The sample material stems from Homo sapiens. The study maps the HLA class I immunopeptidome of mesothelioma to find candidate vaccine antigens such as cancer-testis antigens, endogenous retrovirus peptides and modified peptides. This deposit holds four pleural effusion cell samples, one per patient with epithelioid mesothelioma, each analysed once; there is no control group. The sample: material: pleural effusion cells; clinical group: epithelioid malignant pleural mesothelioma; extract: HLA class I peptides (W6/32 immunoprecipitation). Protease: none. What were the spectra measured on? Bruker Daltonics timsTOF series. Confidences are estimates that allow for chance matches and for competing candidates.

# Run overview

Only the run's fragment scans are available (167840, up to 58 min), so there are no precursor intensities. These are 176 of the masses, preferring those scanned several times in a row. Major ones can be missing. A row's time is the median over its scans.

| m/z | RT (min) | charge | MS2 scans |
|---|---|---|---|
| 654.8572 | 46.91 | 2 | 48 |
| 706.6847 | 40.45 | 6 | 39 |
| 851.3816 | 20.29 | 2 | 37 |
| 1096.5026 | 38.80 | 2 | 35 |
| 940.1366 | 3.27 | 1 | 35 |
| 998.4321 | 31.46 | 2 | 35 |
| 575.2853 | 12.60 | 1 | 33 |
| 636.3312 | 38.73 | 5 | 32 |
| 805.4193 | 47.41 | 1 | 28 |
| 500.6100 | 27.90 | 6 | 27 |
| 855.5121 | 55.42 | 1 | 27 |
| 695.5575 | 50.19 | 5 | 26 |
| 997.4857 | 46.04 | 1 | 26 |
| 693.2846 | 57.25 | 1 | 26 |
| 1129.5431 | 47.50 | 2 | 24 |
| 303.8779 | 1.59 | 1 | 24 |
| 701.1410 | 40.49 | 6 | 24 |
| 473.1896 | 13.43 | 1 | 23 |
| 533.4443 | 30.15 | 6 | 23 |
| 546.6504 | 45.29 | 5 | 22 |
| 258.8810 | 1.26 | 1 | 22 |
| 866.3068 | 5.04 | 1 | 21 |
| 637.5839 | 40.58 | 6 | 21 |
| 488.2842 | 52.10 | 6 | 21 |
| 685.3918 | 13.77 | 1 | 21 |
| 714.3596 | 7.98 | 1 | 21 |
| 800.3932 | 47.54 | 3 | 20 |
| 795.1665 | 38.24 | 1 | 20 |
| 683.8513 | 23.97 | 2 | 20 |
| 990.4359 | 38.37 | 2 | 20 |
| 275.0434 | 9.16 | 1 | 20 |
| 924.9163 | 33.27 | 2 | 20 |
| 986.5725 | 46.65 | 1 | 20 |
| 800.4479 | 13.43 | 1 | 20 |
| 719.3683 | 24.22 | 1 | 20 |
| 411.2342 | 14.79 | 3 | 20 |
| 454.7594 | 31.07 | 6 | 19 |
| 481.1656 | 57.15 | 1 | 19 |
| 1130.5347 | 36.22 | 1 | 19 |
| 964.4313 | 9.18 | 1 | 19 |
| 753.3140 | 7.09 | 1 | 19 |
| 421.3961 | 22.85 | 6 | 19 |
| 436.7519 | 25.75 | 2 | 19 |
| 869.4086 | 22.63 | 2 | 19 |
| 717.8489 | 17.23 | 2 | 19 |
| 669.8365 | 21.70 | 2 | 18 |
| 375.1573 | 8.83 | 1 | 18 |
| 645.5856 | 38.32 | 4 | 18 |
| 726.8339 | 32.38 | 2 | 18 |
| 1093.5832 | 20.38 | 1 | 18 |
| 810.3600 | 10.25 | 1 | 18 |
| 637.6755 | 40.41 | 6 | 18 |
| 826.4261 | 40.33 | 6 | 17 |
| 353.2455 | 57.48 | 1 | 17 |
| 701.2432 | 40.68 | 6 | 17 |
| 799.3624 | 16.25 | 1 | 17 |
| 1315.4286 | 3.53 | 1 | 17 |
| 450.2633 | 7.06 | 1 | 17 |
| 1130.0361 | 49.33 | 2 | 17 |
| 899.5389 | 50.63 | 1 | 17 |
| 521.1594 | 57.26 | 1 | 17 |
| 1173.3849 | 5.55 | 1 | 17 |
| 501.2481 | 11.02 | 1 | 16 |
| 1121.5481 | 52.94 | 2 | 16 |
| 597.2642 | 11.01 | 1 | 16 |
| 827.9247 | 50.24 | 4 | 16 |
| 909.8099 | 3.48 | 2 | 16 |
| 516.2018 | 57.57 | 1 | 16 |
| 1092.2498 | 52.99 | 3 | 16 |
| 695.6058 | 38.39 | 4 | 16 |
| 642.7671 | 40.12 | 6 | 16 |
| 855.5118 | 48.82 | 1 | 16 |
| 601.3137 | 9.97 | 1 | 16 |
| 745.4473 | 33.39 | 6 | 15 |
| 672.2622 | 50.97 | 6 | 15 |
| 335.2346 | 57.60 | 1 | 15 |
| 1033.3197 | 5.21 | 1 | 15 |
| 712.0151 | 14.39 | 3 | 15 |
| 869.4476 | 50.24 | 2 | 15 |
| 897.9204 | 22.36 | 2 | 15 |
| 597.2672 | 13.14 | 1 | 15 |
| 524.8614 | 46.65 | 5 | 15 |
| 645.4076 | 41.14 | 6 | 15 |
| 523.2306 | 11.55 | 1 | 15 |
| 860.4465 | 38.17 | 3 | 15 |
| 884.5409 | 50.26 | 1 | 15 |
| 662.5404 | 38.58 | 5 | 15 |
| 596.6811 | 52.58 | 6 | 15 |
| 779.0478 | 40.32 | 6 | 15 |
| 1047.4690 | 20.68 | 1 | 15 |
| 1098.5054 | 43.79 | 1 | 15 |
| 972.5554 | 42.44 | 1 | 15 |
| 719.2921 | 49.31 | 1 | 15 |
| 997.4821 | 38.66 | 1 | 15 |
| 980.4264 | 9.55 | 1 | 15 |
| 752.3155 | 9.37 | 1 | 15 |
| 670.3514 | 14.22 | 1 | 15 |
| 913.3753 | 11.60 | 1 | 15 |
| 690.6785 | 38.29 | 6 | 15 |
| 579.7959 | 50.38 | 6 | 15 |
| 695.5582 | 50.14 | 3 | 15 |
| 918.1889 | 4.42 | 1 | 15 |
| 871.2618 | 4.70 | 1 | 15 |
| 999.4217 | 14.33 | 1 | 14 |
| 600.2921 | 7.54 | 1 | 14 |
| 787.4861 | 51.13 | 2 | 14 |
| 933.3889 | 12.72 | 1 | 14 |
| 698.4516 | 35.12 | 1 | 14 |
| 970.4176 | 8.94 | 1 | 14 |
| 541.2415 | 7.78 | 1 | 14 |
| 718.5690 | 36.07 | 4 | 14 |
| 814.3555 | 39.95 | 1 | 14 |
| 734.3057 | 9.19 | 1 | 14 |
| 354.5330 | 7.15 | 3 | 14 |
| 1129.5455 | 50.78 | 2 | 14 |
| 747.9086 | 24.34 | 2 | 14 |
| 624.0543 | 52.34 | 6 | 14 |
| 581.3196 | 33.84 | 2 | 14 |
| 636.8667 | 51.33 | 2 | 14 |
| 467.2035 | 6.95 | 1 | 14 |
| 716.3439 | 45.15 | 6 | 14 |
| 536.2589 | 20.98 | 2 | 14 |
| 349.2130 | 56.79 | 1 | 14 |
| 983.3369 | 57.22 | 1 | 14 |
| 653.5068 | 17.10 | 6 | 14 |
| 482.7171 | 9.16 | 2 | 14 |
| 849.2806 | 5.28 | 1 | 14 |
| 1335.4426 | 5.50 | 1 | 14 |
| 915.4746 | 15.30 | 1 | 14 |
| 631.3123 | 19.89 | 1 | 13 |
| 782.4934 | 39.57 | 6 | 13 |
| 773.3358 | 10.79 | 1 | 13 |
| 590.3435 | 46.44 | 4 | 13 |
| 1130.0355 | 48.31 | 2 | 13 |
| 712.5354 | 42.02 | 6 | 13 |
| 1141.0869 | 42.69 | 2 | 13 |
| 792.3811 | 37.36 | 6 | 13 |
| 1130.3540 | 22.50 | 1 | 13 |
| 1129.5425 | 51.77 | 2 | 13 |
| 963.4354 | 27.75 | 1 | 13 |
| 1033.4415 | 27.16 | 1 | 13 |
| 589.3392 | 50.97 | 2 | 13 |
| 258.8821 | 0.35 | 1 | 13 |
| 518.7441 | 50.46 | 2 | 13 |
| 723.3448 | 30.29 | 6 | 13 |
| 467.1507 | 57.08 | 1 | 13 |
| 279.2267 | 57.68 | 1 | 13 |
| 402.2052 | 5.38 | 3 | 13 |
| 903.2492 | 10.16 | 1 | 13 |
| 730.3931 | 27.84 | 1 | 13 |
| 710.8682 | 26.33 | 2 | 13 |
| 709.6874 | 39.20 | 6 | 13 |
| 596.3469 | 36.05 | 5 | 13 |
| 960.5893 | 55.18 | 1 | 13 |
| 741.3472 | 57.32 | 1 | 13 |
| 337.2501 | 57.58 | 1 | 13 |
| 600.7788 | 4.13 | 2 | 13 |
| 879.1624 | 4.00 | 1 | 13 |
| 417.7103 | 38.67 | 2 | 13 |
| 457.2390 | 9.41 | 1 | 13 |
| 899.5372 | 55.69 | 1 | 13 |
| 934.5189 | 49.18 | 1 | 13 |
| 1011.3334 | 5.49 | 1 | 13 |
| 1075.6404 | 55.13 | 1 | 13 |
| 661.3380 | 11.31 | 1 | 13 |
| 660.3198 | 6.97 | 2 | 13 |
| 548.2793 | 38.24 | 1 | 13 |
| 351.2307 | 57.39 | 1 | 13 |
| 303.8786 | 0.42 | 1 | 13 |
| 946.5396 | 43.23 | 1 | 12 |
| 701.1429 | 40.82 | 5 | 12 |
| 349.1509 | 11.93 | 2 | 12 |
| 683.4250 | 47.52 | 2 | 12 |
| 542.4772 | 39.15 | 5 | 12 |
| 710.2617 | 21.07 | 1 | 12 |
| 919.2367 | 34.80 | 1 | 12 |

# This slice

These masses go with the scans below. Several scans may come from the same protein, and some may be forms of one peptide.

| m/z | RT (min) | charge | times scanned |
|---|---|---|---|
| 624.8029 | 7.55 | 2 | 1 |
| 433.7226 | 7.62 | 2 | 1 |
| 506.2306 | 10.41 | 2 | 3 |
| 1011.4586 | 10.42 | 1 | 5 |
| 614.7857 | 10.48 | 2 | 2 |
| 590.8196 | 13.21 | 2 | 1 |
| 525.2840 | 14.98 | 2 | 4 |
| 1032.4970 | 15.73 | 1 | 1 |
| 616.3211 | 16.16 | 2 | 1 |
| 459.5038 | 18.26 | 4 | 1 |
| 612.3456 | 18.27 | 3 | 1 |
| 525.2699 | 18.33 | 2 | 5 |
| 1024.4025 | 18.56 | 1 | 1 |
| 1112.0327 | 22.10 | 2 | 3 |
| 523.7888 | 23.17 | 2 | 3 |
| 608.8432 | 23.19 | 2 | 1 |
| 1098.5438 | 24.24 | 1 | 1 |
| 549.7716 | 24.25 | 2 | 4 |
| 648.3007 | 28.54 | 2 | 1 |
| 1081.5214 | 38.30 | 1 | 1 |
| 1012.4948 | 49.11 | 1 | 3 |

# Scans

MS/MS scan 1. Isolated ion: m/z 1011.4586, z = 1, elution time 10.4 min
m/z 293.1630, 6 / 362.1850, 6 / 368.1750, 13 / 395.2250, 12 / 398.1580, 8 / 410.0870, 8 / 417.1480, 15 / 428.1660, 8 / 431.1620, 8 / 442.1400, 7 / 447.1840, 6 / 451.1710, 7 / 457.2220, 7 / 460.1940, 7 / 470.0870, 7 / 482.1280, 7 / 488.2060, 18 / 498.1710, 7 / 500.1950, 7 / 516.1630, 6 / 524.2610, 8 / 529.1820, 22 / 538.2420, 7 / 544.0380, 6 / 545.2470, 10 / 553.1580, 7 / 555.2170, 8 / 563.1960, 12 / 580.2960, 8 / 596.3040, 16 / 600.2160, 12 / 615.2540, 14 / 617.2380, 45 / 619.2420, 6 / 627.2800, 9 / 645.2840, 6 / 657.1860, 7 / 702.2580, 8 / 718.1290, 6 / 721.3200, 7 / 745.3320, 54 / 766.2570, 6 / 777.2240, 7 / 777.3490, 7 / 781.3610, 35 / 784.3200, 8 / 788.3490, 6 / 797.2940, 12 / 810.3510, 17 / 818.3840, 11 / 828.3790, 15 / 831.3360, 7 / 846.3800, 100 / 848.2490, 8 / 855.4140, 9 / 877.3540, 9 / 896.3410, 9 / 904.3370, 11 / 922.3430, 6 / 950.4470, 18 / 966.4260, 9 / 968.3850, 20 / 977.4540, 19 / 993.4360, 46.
Proposed peptide: TEADAEKTF
Certainty: confident
From: Nucleolin (NCL, P19338)
Peak assignments:
395.2250,y3
417.1480,b4
460.1940,a5
488.2060,b5
524.2610,y4
617.2380,b6
745.3320,b7
781.3610,y7
818.3840,a8
828.3790,b8-H2O
846.3800,b8
993.4360,precursor-H2O

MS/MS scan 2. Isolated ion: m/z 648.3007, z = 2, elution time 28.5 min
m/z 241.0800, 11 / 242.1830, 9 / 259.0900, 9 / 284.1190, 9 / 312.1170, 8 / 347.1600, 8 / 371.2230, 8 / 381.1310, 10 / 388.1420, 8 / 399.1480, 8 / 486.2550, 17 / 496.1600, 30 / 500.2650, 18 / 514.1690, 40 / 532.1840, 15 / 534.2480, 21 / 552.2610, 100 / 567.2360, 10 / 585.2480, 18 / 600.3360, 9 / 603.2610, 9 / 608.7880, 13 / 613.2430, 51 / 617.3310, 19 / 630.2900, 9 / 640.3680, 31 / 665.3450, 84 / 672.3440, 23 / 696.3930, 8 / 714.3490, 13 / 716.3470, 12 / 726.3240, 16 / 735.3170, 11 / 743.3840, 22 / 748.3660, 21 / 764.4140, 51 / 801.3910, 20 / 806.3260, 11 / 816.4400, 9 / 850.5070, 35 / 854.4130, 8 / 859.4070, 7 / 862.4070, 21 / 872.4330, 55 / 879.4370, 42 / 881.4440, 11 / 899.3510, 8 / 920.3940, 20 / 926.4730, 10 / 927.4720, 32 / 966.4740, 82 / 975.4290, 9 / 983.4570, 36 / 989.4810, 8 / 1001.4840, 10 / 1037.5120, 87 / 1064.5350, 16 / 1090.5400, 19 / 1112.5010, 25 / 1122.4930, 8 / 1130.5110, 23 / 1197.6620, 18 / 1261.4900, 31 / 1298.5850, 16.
Proposed peptide: EEASDVIKEEF
Certainty: confident
From: Endoplasmic reticulum resident protein 44 (ERP44, Q9BS26)
Peak assignments:
241.0800,b2-H2O
242.1830,int IK
259.0900,b2
312.1170,b3-H2O
371.2230,int IKE
399.1480,b4-H2O
500.2650,int IKEE
514.1690,b5-H2O
532.1840,b5
534.2480,y4-H2O
552.2610,y4
613.2430,b6-H2O
665.3450,y5
726.3240,b7-H2O
764.4140,y6
854.4130,b8-H2O
862.4070,y7-NH3
872.4330,b8
879.4370,y7
966.4740,y8
983.4570,b9-H2O
1037.5120,y9
1112.5010,b10-H2O
1130.5110,b10

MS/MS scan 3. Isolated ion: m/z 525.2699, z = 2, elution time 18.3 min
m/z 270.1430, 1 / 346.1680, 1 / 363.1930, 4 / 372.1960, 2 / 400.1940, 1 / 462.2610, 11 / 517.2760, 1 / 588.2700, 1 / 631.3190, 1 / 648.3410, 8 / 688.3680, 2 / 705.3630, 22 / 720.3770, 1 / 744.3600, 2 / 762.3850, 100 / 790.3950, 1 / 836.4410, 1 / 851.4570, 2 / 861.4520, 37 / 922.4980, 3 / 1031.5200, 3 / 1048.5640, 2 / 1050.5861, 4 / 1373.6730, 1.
Proposed peptide: STVGGWVSTR
Certainty: confident
From: Alkyldihydroxyacetonephosphate synthase, peroxisomal (AGPS, O00116)
Peak assignments:
270.1430,b3-H2O
346.1680,y3-NH3
363.1930,y3
400.1940,int VGGW
462.2610,y4
588.2700,b6
631.3190,y5-NH3
648.3410,y5
705.3630,y6
744.3600,y7-H2O
762.3850,y7
861.4520,y8

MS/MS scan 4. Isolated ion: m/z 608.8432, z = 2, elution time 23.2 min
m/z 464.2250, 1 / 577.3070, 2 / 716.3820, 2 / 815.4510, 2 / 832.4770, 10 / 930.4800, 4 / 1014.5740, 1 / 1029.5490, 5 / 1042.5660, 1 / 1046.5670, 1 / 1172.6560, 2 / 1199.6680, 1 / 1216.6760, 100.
Proposed peptide: AVVDVRIGMTR
Certainty: confident
From: Nucleolin (NCL, P19338)
Peak assignments:
464.2250,y4
577.3070,y5
716.3820,y6-NH3
815.4510,y7-NH3
832.4770,y7
930.4800,y8-NH3
1014.5740,a10
1029.5490,y9-NH3
1042.5660,b10
1046.5670,y9
1216.6760,precursor

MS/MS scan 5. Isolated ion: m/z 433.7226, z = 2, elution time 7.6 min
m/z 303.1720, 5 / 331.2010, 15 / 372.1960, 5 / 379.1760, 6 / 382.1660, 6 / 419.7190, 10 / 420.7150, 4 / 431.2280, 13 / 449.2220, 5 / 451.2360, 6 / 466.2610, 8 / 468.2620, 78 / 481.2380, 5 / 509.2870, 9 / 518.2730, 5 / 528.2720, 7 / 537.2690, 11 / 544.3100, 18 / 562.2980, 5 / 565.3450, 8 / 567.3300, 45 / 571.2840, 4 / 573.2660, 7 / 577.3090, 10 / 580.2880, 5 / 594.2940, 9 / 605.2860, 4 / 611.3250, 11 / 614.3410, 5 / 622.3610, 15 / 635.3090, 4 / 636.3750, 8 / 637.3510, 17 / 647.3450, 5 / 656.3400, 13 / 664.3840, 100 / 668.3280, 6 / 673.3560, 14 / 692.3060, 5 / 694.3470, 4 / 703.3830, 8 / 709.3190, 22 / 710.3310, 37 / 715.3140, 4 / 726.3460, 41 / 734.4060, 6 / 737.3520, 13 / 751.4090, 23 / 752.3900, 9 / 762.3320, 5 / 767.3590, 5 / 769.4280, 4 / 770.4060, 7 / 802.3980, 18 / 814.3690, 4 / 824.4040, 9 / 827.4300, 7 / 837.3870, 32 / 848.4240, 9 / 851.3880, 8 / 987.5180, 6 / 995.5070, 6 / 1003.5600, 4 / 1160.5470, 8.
Proposed peptide: DSPVHVGR
Certainty: confident
From: Bridge-like lipid transfer protein family member 1 (BLTP1, Q2LD37)
Peak assignments:
331.2010,y3
451.2360,y4-NH3
468.2620,y4
567.3300,y5
635.3090,b6
647.3450,y6-NH3
664.3840,y6
751.4090,y7

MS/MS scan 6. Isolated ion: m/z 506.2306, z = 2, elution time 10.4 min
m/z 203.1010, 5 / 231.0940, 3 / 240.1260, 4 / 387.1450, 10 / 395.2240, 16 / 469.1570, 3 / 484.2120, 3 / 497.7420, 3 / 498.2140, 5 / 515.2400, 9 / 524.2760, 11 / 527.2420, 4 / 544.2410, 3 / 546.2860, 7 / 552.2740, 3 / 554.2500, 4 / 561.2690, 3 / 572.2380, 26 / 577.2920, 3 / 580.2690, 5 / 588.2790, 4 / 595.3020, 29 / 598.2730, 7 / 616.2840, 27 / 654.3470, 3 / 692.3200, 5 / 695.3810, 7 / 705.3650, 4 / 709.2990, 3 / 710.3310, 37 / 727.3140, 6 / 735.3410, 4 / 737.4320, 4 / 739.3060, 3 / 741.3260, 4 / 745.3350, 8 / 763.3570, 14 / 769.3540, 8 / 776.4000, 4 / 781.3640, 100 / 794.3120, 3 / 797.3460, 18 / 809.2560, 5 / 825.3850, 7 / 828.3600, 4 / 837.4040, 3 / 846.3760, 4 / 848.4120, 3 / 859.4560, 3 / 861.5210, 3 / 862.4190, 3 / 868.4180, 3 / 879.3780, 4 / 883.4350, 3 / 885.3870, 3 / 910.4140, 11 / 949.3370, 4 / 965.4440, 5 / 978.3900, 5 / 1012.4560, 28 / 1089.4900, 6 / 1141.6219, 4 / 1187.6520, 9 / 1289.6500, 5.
Same neutral mass as scan 1, at another charge and at about the same time. The peaks in common include that scan's b7, b8, y3 and y7.
Proposed peptide: TEADAEKTF
Certainty: confident
From: Nucleolin (NCL, P19338)
Peak assignments:
203.1010,a2
231.0940,b2
387.1450,int EADA
395.2240,y3
524.2760,y4
577.2920,y5-H2O
595.3020,y5
692.3200,y6-H2O
710.3310,y6
727.3140,b7-H2O
745.3350,b7
763.3570,y7-H2O
781.3640,y7
828.3600,b8-H2O
846.3760,b8
910.4140,y8

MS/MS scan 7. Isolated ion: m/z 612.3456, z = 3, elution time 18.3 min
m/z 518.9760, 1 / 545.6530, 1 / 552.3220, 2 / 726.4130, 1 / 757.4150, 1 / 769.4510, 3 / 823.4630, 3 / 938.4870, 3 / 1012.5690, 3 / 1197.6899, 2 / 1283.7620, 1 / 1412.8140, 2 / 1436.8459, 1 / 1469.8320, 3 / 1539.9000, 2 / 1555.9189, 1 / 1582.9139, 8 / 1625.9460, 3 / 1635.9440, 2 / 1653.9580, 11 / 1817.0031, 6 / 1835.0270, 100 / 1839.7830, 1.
Proposed peptide: AEIRLVSKDGKSKGIAY
Certainty: confident
From: Nucleolin (NCL, P19338)
Peak assignments:
545.6530,y15^3
726.4130,b14-H2O^2
769.4510,b7
823.4630,y8
938.4870,y9
1012.5690,b9
1197.6899,b11
1412.8140,b13
1469.8320,b14
1582.9139,b15
1625.9460,a16
1635.9440,b16-H2O
1653.9580,b16
1835.0270,precursor

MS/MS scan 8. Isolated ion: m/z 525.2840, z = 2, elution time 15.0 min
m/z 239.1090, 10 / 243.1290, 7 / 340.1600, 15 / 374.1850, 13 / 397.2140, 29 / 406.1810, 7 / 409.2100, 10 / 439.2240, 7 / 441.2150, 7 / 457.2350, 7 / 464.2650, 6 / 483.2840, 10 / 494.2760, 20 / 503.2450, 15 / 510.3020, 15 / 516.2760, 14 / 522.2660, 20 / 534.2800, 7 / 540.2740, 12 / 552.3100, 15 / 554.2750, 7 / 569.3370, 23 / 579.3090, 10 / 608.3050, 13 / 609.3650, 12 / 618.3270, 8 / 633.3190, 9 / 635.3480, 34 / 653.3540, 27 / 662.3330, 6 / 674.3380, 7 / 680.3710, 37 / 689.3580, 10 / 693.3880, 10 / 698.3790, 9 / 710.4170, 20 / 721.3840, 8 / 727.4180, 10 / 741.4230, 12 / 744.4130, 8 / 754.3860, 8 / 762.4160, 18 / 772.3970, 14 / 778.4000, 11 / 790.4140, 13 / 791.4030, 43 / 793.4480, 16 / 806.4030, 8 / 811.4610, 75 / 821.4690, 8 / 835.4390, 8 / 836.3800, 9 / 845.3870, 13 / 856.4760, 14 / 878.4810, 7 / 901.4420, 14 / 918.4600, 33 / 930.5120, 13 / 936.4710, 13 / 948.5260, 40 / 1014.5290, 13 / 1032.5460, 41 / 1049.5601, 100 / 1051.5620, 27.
Proposed peptide: THTTVIHQL
Certainty: confident
From: LETM1 domain-containing protein 1 (LETMD1, Q6P1Q0)
Peak assignments:
239.1090,b2
243.1290,y2-NH3
340.1600,b3
397.2140,y3
439.2240,int HTTV
441.2150,b4
510.3020,y4
516.2760,precursor-H2O^2
522.2660,b5-H2O
540.2740,b5
609.3650,y5
635.3480,b6-H2O
653.3540,b6
693.3880,y6-NH3
710.4170,y6
762.4160,a7
772.3970,b7-H2O
790.4140,b7
793.4480,y7-H2O
811.4610,y7
901.4420,b8-NH3
918.4600,b8
930.5120,y8-H2O
948.5260,y8
1049.5601,precursor

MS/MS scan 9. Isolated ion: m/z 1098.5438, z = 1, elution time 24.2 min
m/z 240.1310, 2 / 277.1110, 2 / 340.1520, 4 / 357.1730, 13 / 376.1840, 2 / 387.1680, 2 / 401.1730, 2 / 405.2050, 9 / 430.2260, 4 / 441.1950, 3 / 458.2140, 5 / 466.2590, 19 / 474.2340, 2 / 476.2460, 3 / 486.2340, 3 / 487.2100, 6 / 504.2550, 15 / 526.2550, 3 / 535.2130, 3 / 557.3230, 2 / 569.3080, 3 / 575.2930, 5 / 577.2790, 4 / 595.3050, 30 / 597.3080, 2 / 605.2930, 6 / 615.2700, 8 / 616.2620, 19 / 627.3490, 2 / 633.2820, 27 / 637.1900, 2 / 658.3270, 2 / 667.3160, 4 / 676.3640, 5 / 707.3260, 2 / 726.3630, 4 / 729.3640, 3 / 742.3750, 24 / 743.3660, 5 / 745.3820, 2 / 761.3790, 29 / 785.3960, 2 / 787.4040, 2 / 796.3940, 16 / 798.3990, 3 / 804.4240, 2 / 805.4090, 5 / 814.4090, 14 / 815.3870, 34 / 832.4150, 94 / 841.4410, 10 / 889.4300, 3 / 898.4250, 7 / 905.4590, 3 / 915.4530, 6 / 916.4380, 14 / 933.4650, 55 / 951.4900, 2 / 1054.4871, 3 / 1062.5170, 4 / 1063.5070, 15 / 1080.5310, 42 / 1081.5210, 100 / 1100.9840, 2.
Proposed peptide: QEVFEKATF
Certainty: confident
From: Nucleolin (NCL, P19338)
Peak assignments:
357.1730,b3
376.1840,int EVF
405.2050,int FEK
430.2260,int EKAT
466.2590,y4
476.2460,int FEKA
486.2340,b4-H2O
487.2100,b4-NH3
595.3050,y5
605.2930,a5
615.2700,b5-H2O
616.2620,b5-NH3
633.2820,b5
742.3750,y6
743.3660,b6-H2O
761.3790,b6
804.4240,a7
814.4090,b7-H2O
815.3870,b7-NH3
832.4150,b7
841.4410,y7
905.4590,a8
915.4530,b8-H2O
916.4380,b8-NH3
933.4650,b8
1080.5310,precursor-H2O
1081.5210,precursor-NH3

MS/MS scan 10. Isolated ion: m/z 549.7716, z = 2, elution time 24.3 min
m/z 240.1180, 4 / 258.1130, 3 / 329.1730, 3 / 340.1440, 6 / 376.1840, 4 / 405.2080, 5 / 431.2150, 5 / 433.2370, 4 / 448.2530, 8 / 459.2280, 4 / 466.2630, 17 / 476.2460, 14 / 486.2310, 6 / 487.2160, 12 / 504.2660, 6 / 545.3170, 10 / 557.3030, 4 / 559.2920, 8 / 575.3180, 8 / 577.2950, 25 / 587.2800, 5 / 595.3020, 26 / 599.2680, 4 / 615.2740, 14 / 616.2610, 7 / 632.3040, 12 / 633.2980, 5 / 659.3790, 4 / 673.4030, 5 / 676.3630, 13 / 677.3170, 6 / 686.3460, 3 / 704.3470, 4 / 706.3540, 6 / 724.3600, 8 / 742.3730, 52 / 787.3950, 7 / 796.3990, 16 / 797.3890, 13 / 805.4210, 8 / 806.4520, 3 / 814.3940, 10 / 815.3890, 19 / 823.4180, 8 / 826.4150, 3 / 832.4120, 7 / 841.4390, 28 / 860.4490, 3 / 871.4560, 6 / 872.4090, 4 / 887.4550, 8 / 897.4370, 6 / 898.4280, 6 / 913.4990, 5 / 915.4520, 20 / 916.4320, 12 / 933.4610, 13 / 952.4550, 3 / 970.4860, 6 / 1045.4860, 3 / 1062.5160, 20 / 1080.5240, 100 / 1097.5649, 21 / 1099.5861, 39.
The same neutral mass as scan 9, in a different charge state and at about the same time. Recurring here: scan 9's b7, b8, y4, y5, y6 and y7.
Proposed peptide: QEVFEKATF
Certainty: confident
From: Nucleolin (NCL, P19338)
Peak assignments:
258.1130,b2
329.1730,a3
340.1440,b3-NH3
376.1840,int EVF
405.2080,int FEK
448.2530,y4-H2O
466.2630,y4
476.2460,int FEKA
486.2310,b4-H2O
487.2160,b4-NH3
577.2950,y5-H2O
595.3020,y5
615.2740,b5-H2O
616.2610,b5-NH3
724.3600,y6-H2O
742.3730,y6
814.3940,b7-H2O
815.3890,b7-NH3
823.4180,y7-H2O
832.4120,b7
841.4390,y7
915.4520,b8-H2O
916.4320,b8-NH3
933.4610,b8
952.4550,y8-H2O
970.4860,y8

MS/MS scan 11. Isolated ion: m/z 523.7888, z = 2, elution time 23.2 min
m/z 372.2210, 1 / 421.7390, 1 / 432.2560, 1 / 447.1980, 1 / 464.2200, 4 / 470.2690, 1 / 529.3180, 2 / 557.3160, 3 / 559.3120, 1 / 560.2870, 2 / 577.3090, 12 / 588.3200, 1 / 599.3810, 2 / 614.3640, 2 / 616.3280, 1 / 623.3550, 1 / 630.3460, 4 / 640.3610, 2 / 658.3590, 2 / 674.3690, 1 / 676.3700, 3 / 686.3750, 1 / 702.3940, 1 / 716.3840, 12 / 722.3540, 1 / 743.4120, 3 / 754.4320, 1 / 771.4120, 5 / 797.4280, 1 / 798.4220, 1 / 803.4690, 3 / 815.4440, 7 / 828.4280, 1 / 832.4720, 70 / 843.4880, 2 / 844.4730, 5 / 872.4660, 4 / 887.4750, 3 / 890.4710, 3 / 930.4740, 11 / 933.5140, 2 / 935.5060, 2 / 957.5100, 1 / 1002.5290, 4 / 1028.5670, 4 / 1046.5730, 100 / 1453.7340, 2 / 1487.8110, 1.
Compared with scan 4, this peptide measures about 170.11 Da lighter. Recurring here: scan 4's y4, y5 and y7. Shifted by that mass: scan 4's b10 to 872.4660 (b8 here).
Proposed peptide: VDVRIGMTR
Certainty: confident
From: Nucleolin (NCL, P19338)
Peak assignments:
447.1980,y4-NH3
464.2200,y4
470.2690,b4
559.3120,y5-H2O
560.2870,y5-NH3
577.3090,y5
623.3550,b6-NH3
640.3610,b6
716.3840,y6-NH3
743.4120,a7
771.4120,b7
815.4440,y7-NH3
832.4720,y7
844.4730,a8
872.4660,b8
930.4740,y8-NH3
1046.5730,precursor

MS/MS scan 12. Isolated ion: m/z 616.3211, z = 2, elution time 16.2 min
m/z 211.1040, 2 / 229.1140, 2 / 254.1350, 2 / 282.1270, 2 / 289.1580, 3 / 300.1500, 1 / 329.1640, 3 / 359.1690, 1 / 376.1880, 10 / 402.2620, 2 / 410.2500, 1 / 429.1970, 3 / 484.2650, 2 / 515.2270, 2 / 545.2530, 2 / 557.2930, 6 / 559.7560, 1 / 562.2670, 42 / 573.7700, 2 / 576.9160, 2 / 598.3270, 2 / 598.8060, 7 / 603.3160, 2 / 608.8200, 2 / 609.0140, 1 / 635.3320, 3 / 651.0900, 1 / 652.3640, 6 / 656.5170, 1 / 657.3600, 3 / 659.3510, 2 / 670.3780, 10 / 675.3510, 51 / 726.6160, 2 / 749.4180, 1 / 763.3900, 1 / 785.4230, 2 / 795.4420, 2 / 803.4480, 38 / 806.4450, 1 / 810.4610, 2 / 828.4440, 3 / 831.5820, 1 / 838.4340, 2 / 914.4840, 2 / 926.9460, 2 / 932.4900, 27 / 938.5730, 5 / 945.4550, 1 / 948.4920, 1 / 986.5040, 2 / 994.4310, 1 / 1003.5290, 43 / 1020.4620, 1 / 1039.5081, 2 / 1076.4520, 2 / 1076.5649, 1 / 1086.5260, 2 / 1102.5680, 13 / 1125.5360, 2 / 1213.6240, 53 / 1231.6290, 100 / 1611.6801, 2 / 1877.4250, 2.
Proposed peptide: EVAEKIWSNR
Certainty: confident
From: Arf-GAP with Rho-GAP domain, ANK repeat and PH domain-containing protein 3 (ARAP3, Q8WWN8)
Peak assignments:
211.1040,b2-H2O
229.1140,b2
289.1580,y2
300.1500,b3
329.1640,y5-H2O^2
359.1690,y3-NH3
376.1880,y3
429.1970,b4
545.2530,y4-NH3
557.2930,b5
562.2670,y4
652.3640,b6-H2O
657.3600,y5-H2O
670.3780,b6
675.3510,y5
785.4230,y6-H2O
803.4480,y6
838.4340,b7-H2O
914.4840,y7-H2O
932.4900,y7
986.5040,y8-NH3
1003.5290,y8
1039.5081,b9-H2O
1102.5680,y9
1231.6290,precursor

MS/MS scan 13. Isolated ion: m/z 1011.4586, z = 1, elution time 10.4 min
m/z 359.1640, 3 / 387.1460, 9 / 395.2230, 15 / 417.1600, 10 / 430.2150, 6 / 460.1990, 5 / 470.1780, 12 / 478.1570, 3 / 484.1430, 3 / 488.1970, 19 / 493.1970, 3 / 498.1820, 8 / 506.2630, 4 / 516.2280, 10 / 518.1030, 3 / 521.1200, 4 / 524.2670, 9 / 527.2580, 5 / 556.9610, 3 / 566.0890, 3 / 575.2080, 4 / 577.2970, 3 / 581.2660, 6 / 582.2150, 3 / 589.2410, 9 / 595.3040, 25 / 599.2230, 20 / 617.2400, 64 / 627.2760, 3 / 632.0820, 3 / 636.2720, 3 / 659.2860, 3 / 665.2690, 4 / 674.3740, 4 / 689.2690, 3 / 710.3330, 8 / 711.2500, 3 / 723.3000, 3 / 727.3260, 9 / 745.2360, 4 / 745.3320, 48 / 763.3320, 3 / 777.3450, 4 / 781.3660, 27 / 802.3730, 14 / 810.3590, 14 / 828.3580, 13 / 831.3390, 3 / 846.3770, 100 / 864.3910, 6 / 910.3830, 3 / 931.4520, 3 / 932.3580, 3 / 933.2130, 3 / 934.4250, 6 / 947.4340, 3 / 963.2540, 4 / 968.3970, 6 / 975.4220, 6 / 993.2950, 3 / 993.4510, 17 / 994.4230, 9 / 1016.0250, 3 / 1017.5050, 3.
Same precursor as scan 1 and at about the same time. The peaks in common include scan 1's b5, b6, b7, b8, y3, y4 and y7.
Proposed peptide: TEADAEKTF
Certainty: confident
From: Nucleolin (NCL, P19338)
Peak assignments:
387.1460,int EADA
395.2230,y3
417.1600,b4
460.1990,a5
470.1780,b5-H2O
488.1970,b5
506.2630,y4-H2O
524.2670,y4
577.2970,y5-H2O
589.2410,a6
595.3040,y5
599.2230,b6-H2O
617.2400,b6
710.3330,y6
727.3260,b7-H2O
745.3320,b7
781.3660,y7
828.3580,b8-H2O
846.3770,b8
993.4510,precursor-H2O
994.4230,precursor-NH3

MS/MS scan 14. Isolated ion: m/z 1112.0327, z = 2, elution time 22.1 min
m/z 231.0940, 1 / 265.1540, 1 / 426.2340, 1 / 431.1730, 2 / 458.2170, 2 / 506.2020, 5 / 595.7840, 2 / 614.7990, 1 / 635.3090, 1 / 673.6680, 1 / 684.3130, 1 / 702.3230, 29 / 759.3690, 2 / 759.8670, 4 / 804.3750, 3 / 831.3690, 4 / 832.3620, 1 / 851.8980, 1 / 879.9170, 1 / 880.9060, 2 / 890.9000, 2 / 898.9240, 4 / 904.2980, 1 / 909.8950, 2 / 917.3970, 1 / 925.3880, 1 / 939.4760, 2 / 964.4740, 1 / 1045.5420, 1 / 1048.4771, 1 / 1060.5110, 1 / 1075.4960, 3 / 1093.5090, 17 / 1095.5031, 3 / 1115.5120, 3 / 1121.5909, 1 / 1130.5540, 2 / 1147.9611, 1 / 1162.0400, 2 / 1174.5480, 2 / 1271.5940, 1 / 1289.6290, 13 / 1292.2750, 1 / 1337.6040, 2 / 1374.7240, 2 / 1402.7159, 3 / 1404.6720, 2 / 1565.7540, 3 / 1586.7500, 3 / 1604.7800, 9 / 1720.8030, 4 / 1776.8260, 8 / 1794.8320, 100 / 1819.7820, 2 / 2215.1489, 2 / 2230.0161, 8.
Proposed peptide: unidentified

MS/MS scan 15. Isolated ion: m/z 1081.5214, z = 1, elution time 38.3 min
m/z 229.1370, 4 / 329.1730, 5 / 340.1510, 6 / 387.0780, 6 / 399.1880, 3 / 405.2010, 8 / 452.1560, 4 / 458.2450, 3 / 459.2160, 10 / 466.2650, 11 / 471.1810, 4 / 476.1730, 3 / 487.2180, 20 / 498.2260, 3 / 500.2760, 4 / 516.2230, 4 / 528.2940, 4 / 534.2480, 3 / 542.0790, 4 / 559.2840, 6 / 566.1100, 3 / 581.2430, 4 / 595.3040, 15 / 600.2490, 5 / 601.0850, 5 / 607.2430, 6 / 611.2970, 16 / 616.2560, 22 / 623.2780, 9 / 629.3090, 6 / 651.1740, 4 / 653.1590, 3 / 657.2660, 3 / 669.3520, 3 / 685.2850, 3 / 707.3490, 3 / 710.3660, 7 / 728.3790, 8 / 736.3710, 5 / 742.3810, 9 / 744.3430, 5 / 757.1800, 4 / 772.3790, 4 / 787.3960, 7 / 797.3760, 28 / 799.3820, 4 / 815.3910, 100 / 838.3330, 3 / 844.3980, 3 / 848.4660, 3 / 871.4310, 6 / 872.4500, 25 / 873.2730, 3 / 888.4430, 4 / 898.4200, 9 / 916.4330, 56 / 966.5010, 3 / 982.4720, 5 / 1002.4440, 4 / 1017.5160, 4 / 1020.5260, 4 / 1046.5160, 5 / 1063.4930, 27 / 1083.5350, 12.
Against scan 10, the neutral mass is about 17.01 Da lighter. Shared peaks include that scan's y4, y5 and y6. Shifted by that mass: scan 10's b7 to 815.3910, b8 to 916.4330.
Proposed peptide: [Gln->pyro-Glu]-QEVFEKATF
Certainty: confident
From: Nucleolin (NCL, P19338)
Peak assignments:
340.1510,b3
459.2160,a4
466.2650,y4
487.2180,b4
595.3040,y5
616.2560,b5
742.3810,y6
744.3430,b6
787.3960,a7
797.3760,b7-H2O
815.3910,b7
888.4430,a8
898.4200,b8-H2O
916.4330,b8
1063.4930,precursor-H2O

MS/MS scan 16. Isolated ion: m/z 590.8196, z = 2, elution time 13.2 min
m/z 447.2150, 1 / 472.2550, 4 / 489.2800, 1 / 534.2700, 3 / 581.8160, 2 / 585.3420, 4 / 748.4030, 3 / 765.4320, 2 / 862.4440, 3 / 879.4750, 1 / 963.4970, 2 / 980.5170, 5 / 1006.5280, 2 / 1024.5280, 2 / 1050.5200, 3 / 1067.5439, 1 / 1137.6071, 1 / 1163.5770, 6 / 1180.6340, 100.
Proposed peptide: LSTNYLGTRR
Certainty: confident
From: LETM1 domain-containing protein 1 (LETMD1, Q6P1Q0)
Peak assignments:
472.2550,y4-NH3
489.2800,y4
534.2700,y9^2
581.8160,precursor-H2O^2
585.3420,y5-NH3
748.4030,y6-NH3
765.4320,y6
862.4440,y7-NH3
879.4750,y7
963.4970,y8-NH3
980.5170,y8
1006.5280,b9
1050.5200,y9-NH3
1067.5439,y9
1180.6340,precursor

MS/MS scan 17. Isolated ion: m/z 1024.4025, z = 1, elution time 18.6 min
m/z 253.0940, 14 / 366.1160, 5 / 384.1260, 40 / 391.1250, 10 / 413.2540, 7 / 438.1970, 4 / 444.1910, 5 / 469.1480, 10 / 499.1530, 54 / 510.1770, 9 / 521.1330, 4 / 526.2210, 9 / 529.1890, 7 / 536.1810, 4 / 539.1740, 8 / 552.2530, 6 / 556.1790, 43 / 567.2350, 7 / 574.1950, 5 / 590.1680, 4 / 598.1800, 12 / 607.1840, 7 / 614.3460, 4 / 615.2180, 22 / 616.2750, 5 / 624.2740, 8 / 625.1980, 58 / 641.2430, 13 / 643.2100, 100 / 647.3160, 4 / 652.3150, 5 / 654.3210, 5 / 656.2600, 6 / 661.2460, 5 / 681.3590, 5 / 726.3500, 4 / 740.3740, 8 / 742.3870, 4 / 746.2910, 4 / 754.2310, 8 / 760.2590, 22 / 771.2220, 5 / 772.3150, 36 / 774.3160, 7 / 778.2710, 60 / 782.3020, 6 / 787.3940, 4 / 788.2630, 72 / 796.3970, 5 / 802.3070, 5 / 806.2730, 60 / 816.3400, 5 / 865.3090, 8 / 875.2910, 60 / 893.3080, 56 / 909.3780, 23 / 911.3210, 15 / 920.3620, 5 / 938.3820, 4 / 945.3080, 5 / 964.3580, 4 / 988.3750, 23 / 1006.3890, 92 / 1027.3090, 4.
Proposed peptide: DHMDGSYSL
Certainty: confident
From: Actin-binding protein WASF1 (WASF1, Q92558)
Peak assignments:
253.0940,b2
384.1260,b3
391.1250,int MDGS
499.1530,b4
556.1790,b5
615.2180,a6
625.1980,b6-H2O
643.2100,b6
772.3150,y7
778.2710,a7
788.2630,b7-H2O
806.2730,b7
865.3090,a8
875.2910,b8-H2O
893.3080,b8
909.3780,y8
1006.3890,precursor-H2O

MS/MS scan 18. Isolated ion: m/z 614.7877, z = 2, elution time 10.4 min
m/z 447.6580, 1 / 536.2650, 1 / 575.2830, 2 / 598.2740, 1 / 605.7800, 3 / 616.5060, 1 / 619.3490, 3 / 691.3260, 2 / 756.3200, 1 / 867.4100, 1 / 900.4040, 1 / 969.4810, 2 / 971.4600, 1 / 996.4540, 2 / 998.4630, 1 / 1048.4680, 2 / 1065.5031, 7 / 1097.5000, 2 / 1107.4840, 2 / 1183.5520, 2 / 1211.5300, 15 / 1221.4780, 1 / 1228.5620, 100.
Proposed peptide: no peptide assigned

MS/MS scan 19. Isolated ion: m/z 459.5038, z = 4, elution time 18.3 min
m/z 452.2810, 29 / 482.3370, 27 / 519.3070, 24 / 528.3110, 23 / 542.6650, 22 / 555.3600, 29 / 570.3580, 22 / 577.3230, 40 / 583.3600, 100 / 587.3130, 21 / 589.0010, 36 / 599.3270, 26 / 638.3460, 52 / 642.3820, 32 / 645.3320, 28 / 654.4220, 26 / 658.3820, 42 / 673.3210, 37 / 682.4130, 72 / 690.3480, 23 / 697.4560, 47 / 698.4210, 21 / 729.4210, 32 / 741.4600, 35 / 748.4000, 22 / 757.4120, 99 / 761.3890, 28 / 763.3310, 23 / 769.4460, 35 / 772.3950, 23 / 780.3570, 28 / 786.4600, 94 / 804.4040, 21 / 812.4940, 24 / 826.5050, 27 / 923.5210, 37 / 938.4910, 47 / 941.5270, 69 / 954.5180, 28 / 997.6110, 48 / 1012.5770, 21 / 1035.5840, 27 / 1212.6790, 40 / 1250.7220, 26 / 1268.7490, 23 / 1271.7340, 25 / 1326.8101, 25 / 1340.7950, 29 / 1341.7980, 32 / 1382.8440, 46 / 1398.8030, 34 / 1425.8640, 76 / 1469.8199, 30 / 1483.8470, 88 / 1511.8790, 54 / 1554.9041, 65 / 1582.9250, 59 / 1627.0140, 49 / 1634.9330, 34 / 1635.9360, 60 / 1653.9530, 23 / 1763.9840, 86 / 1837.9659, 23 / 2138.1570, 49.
Same neutral mass as scan 7, at another charge and at about the same time. The peaks in common include scan 7's b7, b9, b14, b15, b16 and y9.
Proposed peptide: AEIRLVSKDGKSKGIAY
Certainty: fairly confident
From: Nucleolin (NCL, P19338)
Peak assignments:
482.3370,int IRLV
528.3110,b15^3
555.3600,a5
577.3230,y11^2
583.3600,b5
599.3270,b11^2
638.3460,y6
654.4220,a6
682.4130,b6
741.4600,a7
769.4460,b7
938.4910,y9
1012.5770,b9
1469.8199,b14
1554.9041,a15
1582.9250,b15
1634.9330,y15
1635.9360,b16-H2O
1653.9530,b16
1763.9840,y16

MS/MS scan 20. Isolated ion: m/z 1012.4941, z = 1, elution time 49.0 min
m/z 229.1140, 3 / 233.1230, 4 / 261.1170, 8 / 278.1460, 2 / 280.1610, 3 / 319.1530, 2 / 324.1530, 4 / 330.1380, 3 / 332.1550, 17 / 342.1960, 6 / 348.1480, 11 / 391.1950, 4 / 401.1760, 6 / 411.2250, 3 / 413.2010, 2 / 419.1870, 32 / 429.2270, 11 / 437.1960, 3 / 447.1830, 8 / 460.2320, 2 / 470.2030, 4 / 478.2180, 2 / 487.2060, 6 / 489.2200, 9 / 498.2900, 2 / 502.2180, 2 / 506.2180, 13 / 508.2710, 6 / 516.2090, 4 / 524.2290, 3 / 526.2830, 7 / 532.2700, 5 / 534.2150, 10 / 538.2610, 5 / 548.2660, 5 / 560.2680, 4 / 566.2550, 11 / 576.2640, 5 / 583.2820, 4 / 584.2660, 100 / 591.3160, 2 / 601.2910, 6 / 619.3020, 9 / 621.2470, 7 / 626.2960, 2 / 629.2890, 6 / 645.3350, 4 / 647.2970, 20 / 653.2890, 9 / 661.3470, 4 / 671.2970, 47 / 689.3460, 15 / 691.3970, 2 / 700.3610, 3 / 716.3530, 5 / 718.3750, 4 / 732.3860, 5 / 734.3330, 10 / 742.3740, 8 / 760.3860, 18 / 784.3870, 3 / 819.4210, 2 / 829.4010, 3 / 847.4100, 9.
Proposed peptide: DLISPYASF
Certainty: confident
From: Arf-GAP with Rho-GAP domain, ANK repeat and PH domain-containing protein 3 (ARAP3, Q8WWN8)
Peak assignments:
229.1140,b2
233.1230,int PY-CO
261.1170,int PY
324.1530,y3
330.1380,int SPY-H2O
332.1550,int PYA
342.1960,b3
348.1480,int SPY
411.2250,b4-H2O
429.2270,b4
487.2060,y4
498.2900,a5
508.2710,b5-H2O
526.2830,b5
566.2550,y5-H2O
584.2660,y5
653.2890,y6-H2O
661.3470,a6
671.2970,y6
689.3460,b6
732.3860,a7
742.3740,b7-H2O
760.3860,b7
784.3870,y7
819.4210,a8
829.4010,b8-H2O
847.4100,b8
Likely interfering peptide: SSFPTVVIY, 1+, precursor 1012.53. Ions: b4 419.1870, b6 619.3020, y6 691.3970, b7 718.3750

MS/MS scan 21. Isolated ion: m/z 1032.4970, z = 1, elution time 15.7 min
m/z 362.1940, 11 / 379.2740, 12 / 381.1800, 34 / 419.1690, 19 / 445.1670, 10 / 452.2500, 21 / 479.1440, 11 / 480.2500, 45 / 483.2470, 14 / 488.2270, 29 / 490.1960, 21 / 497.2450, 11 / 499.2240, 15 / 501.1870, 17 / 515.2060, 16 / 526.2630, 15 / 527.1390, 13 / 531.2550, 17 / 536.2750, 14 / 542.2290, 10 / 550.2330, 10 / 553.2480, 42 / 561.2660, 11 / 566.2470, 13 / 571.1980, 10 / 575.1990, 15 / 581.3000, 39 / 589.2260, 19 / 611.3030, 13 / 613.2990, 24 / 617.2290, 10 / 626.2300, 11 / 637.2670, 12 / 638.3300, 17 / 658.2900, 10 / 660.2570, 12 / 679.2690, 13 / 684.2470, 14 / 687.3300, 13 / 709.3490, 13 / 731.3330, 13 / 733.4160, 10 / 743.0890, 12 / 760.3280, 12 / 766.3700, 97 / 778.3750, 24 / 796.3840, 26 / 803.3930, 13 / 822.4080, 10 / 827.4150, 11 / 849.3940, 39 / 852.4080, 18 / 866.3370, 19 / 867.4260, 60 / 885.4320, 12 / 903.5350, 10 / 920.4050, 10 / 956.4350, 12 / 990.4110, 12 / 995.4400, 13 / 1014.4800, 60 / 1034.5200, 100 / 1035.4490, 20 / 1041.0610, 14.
Proposed peptide: HVSGVTGQTF
Certainty: confident
From: DNA oxidative demethylase ALKBH2 (ALKBH2, Q6NS38)
Peak assignments:
381.1800,b4
480.2500,b5
553.2480,y5
581.3000,b6
638.3300,b7
709.3490,y7
766.3700,b8
778.3750,y8-H2O
796.3840,y8
849.3940,b9-H2O
867.4260,b9
1014.4800,precursor-H2O

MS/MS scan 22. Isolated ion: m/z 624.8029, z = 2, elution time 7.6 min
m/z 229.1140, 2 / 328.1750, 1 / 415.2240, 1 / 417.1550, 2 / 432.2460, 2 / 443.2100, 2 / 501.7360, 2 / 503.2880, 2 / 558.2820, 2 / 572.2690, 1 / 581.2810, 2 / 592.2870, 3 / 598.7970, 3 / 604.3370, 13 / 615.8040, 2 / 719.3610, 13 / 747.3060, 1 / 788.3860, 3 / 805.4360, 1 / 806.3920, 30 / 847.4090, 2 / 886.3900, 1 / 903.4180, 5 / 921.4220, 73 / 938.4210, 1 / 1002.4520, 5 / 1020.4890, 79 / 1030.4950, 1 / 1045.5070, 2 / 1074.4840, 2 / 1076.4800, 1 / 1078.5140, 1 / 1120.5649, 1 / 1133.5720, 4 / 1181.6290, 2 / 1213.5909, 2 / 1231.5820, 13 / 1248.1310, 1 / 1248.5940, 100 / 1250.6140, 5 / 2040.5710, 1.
Proposed peptide: DIVDSDTAKER
Certainty: confident
From: Bridge-like lipid transfer protein family member 1 (BLTP1, Q2LD37)
Peak assignments:
229.1140,b2
415.2240,y3-NH3
417.1550,int VDSD
432.2460,y3
443.2100,b4
501.7360,y9-H2O^2
503.2880,y4
558.2820,y10-H2O^2
604.3370,y5
615.8040,precursor-H2O^2
719.3610,y6
788.3860,y7-H2O
806.3920,y7
903.4180,y8-H2O
921.4220,y8
1020.4890,y9
1074.4840,b10
1133.5720,y10
1248.5940,precursor

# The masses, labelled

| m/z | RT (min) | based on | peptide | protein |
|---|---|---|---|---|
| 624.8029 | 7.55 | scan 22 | DIVDSDTAKER | BLTP1 |
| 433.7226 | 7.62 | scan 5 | DSPVHVGR | BLTP1 |
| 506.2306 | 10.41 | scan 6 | TEADAEKTF | NCL |
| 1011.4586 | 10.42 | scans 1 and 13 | TEADAEKTF | NCL |
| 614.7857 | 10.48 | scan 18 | unlabelled | - |
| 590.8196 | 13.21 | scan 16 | LSTNYLGTRR | LETMD1 |
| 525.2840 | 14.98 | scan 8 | THTTVIHQL | LETMD1 |
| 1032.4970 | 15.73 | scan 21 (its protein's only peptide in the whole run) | HVSGVTGQTF | ALKBH2 (rests on one peptide) |
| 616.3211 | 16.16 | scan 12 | EVAEKIWSNR | ARAP3 |
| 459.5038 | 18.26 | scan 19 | AEIRLVSKDGKSKGIAY | NCL |
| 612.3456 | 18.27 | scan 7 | AEIRLVSKDGKSKGIAY | NCL |
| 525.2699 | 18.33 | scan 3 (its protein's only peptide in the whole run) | STVGGWVSTR | AGPS (rests on one peptide) |
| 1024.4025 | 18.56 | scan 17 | DHMDGSYSL | WASF1 |
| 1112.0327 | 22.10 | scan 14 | unlabelled | - |
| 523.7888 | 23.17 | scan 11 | VDVRIGMTR | NCL |
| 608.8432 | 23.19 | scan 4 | AVVDVRIGMTR | NCL |
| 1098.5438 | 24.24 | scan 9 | QEVFEKATF | NCL |
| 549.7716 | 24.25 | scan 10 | QEVFEKATF | NCL |
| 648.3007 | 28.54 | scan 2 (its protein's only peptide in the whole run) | EEASDVIKEEF | ERP44 (rests on one peptide) |
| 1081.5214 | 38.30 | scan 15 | [Gln->pyro-Glu]-QEVFEKATF | NCL |
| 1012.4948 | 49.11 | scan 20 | DLISPYASF | ARAP3 |

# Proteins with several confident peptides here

- Scans 1, 4, 6, 7, 9, 10, 11, 13, 15 and 19: 5 peptides of Nucleolin (NCL, P19338). These scans cover residues 337-347, 417-433, 438-446 and 503-511 of its 710 residues.
- Scans 5 and 22: 2 peptides of Bridge-like lipid transfer protein family member 1 (BLTP1, Q2LD37). These scans cover residues 2272-2279 and 2481-2491 of its 5005 residues.
- Scans 8 and 16: 2 peptides of LETM1 domain-containing protein 1 (LETMD1, Q6P1Q0). These scans cover residues 278-286 and 351-360 of its 360 residues.
- Scans 12 and 20: 2 peptides of Arf-GAP with Rho-GAP domain, ANK repeat and PH domain-containing protein 3 (ARAP3, Q8WWN8). These scans cover residues 271-279 and 490-499 of its 1544 residues.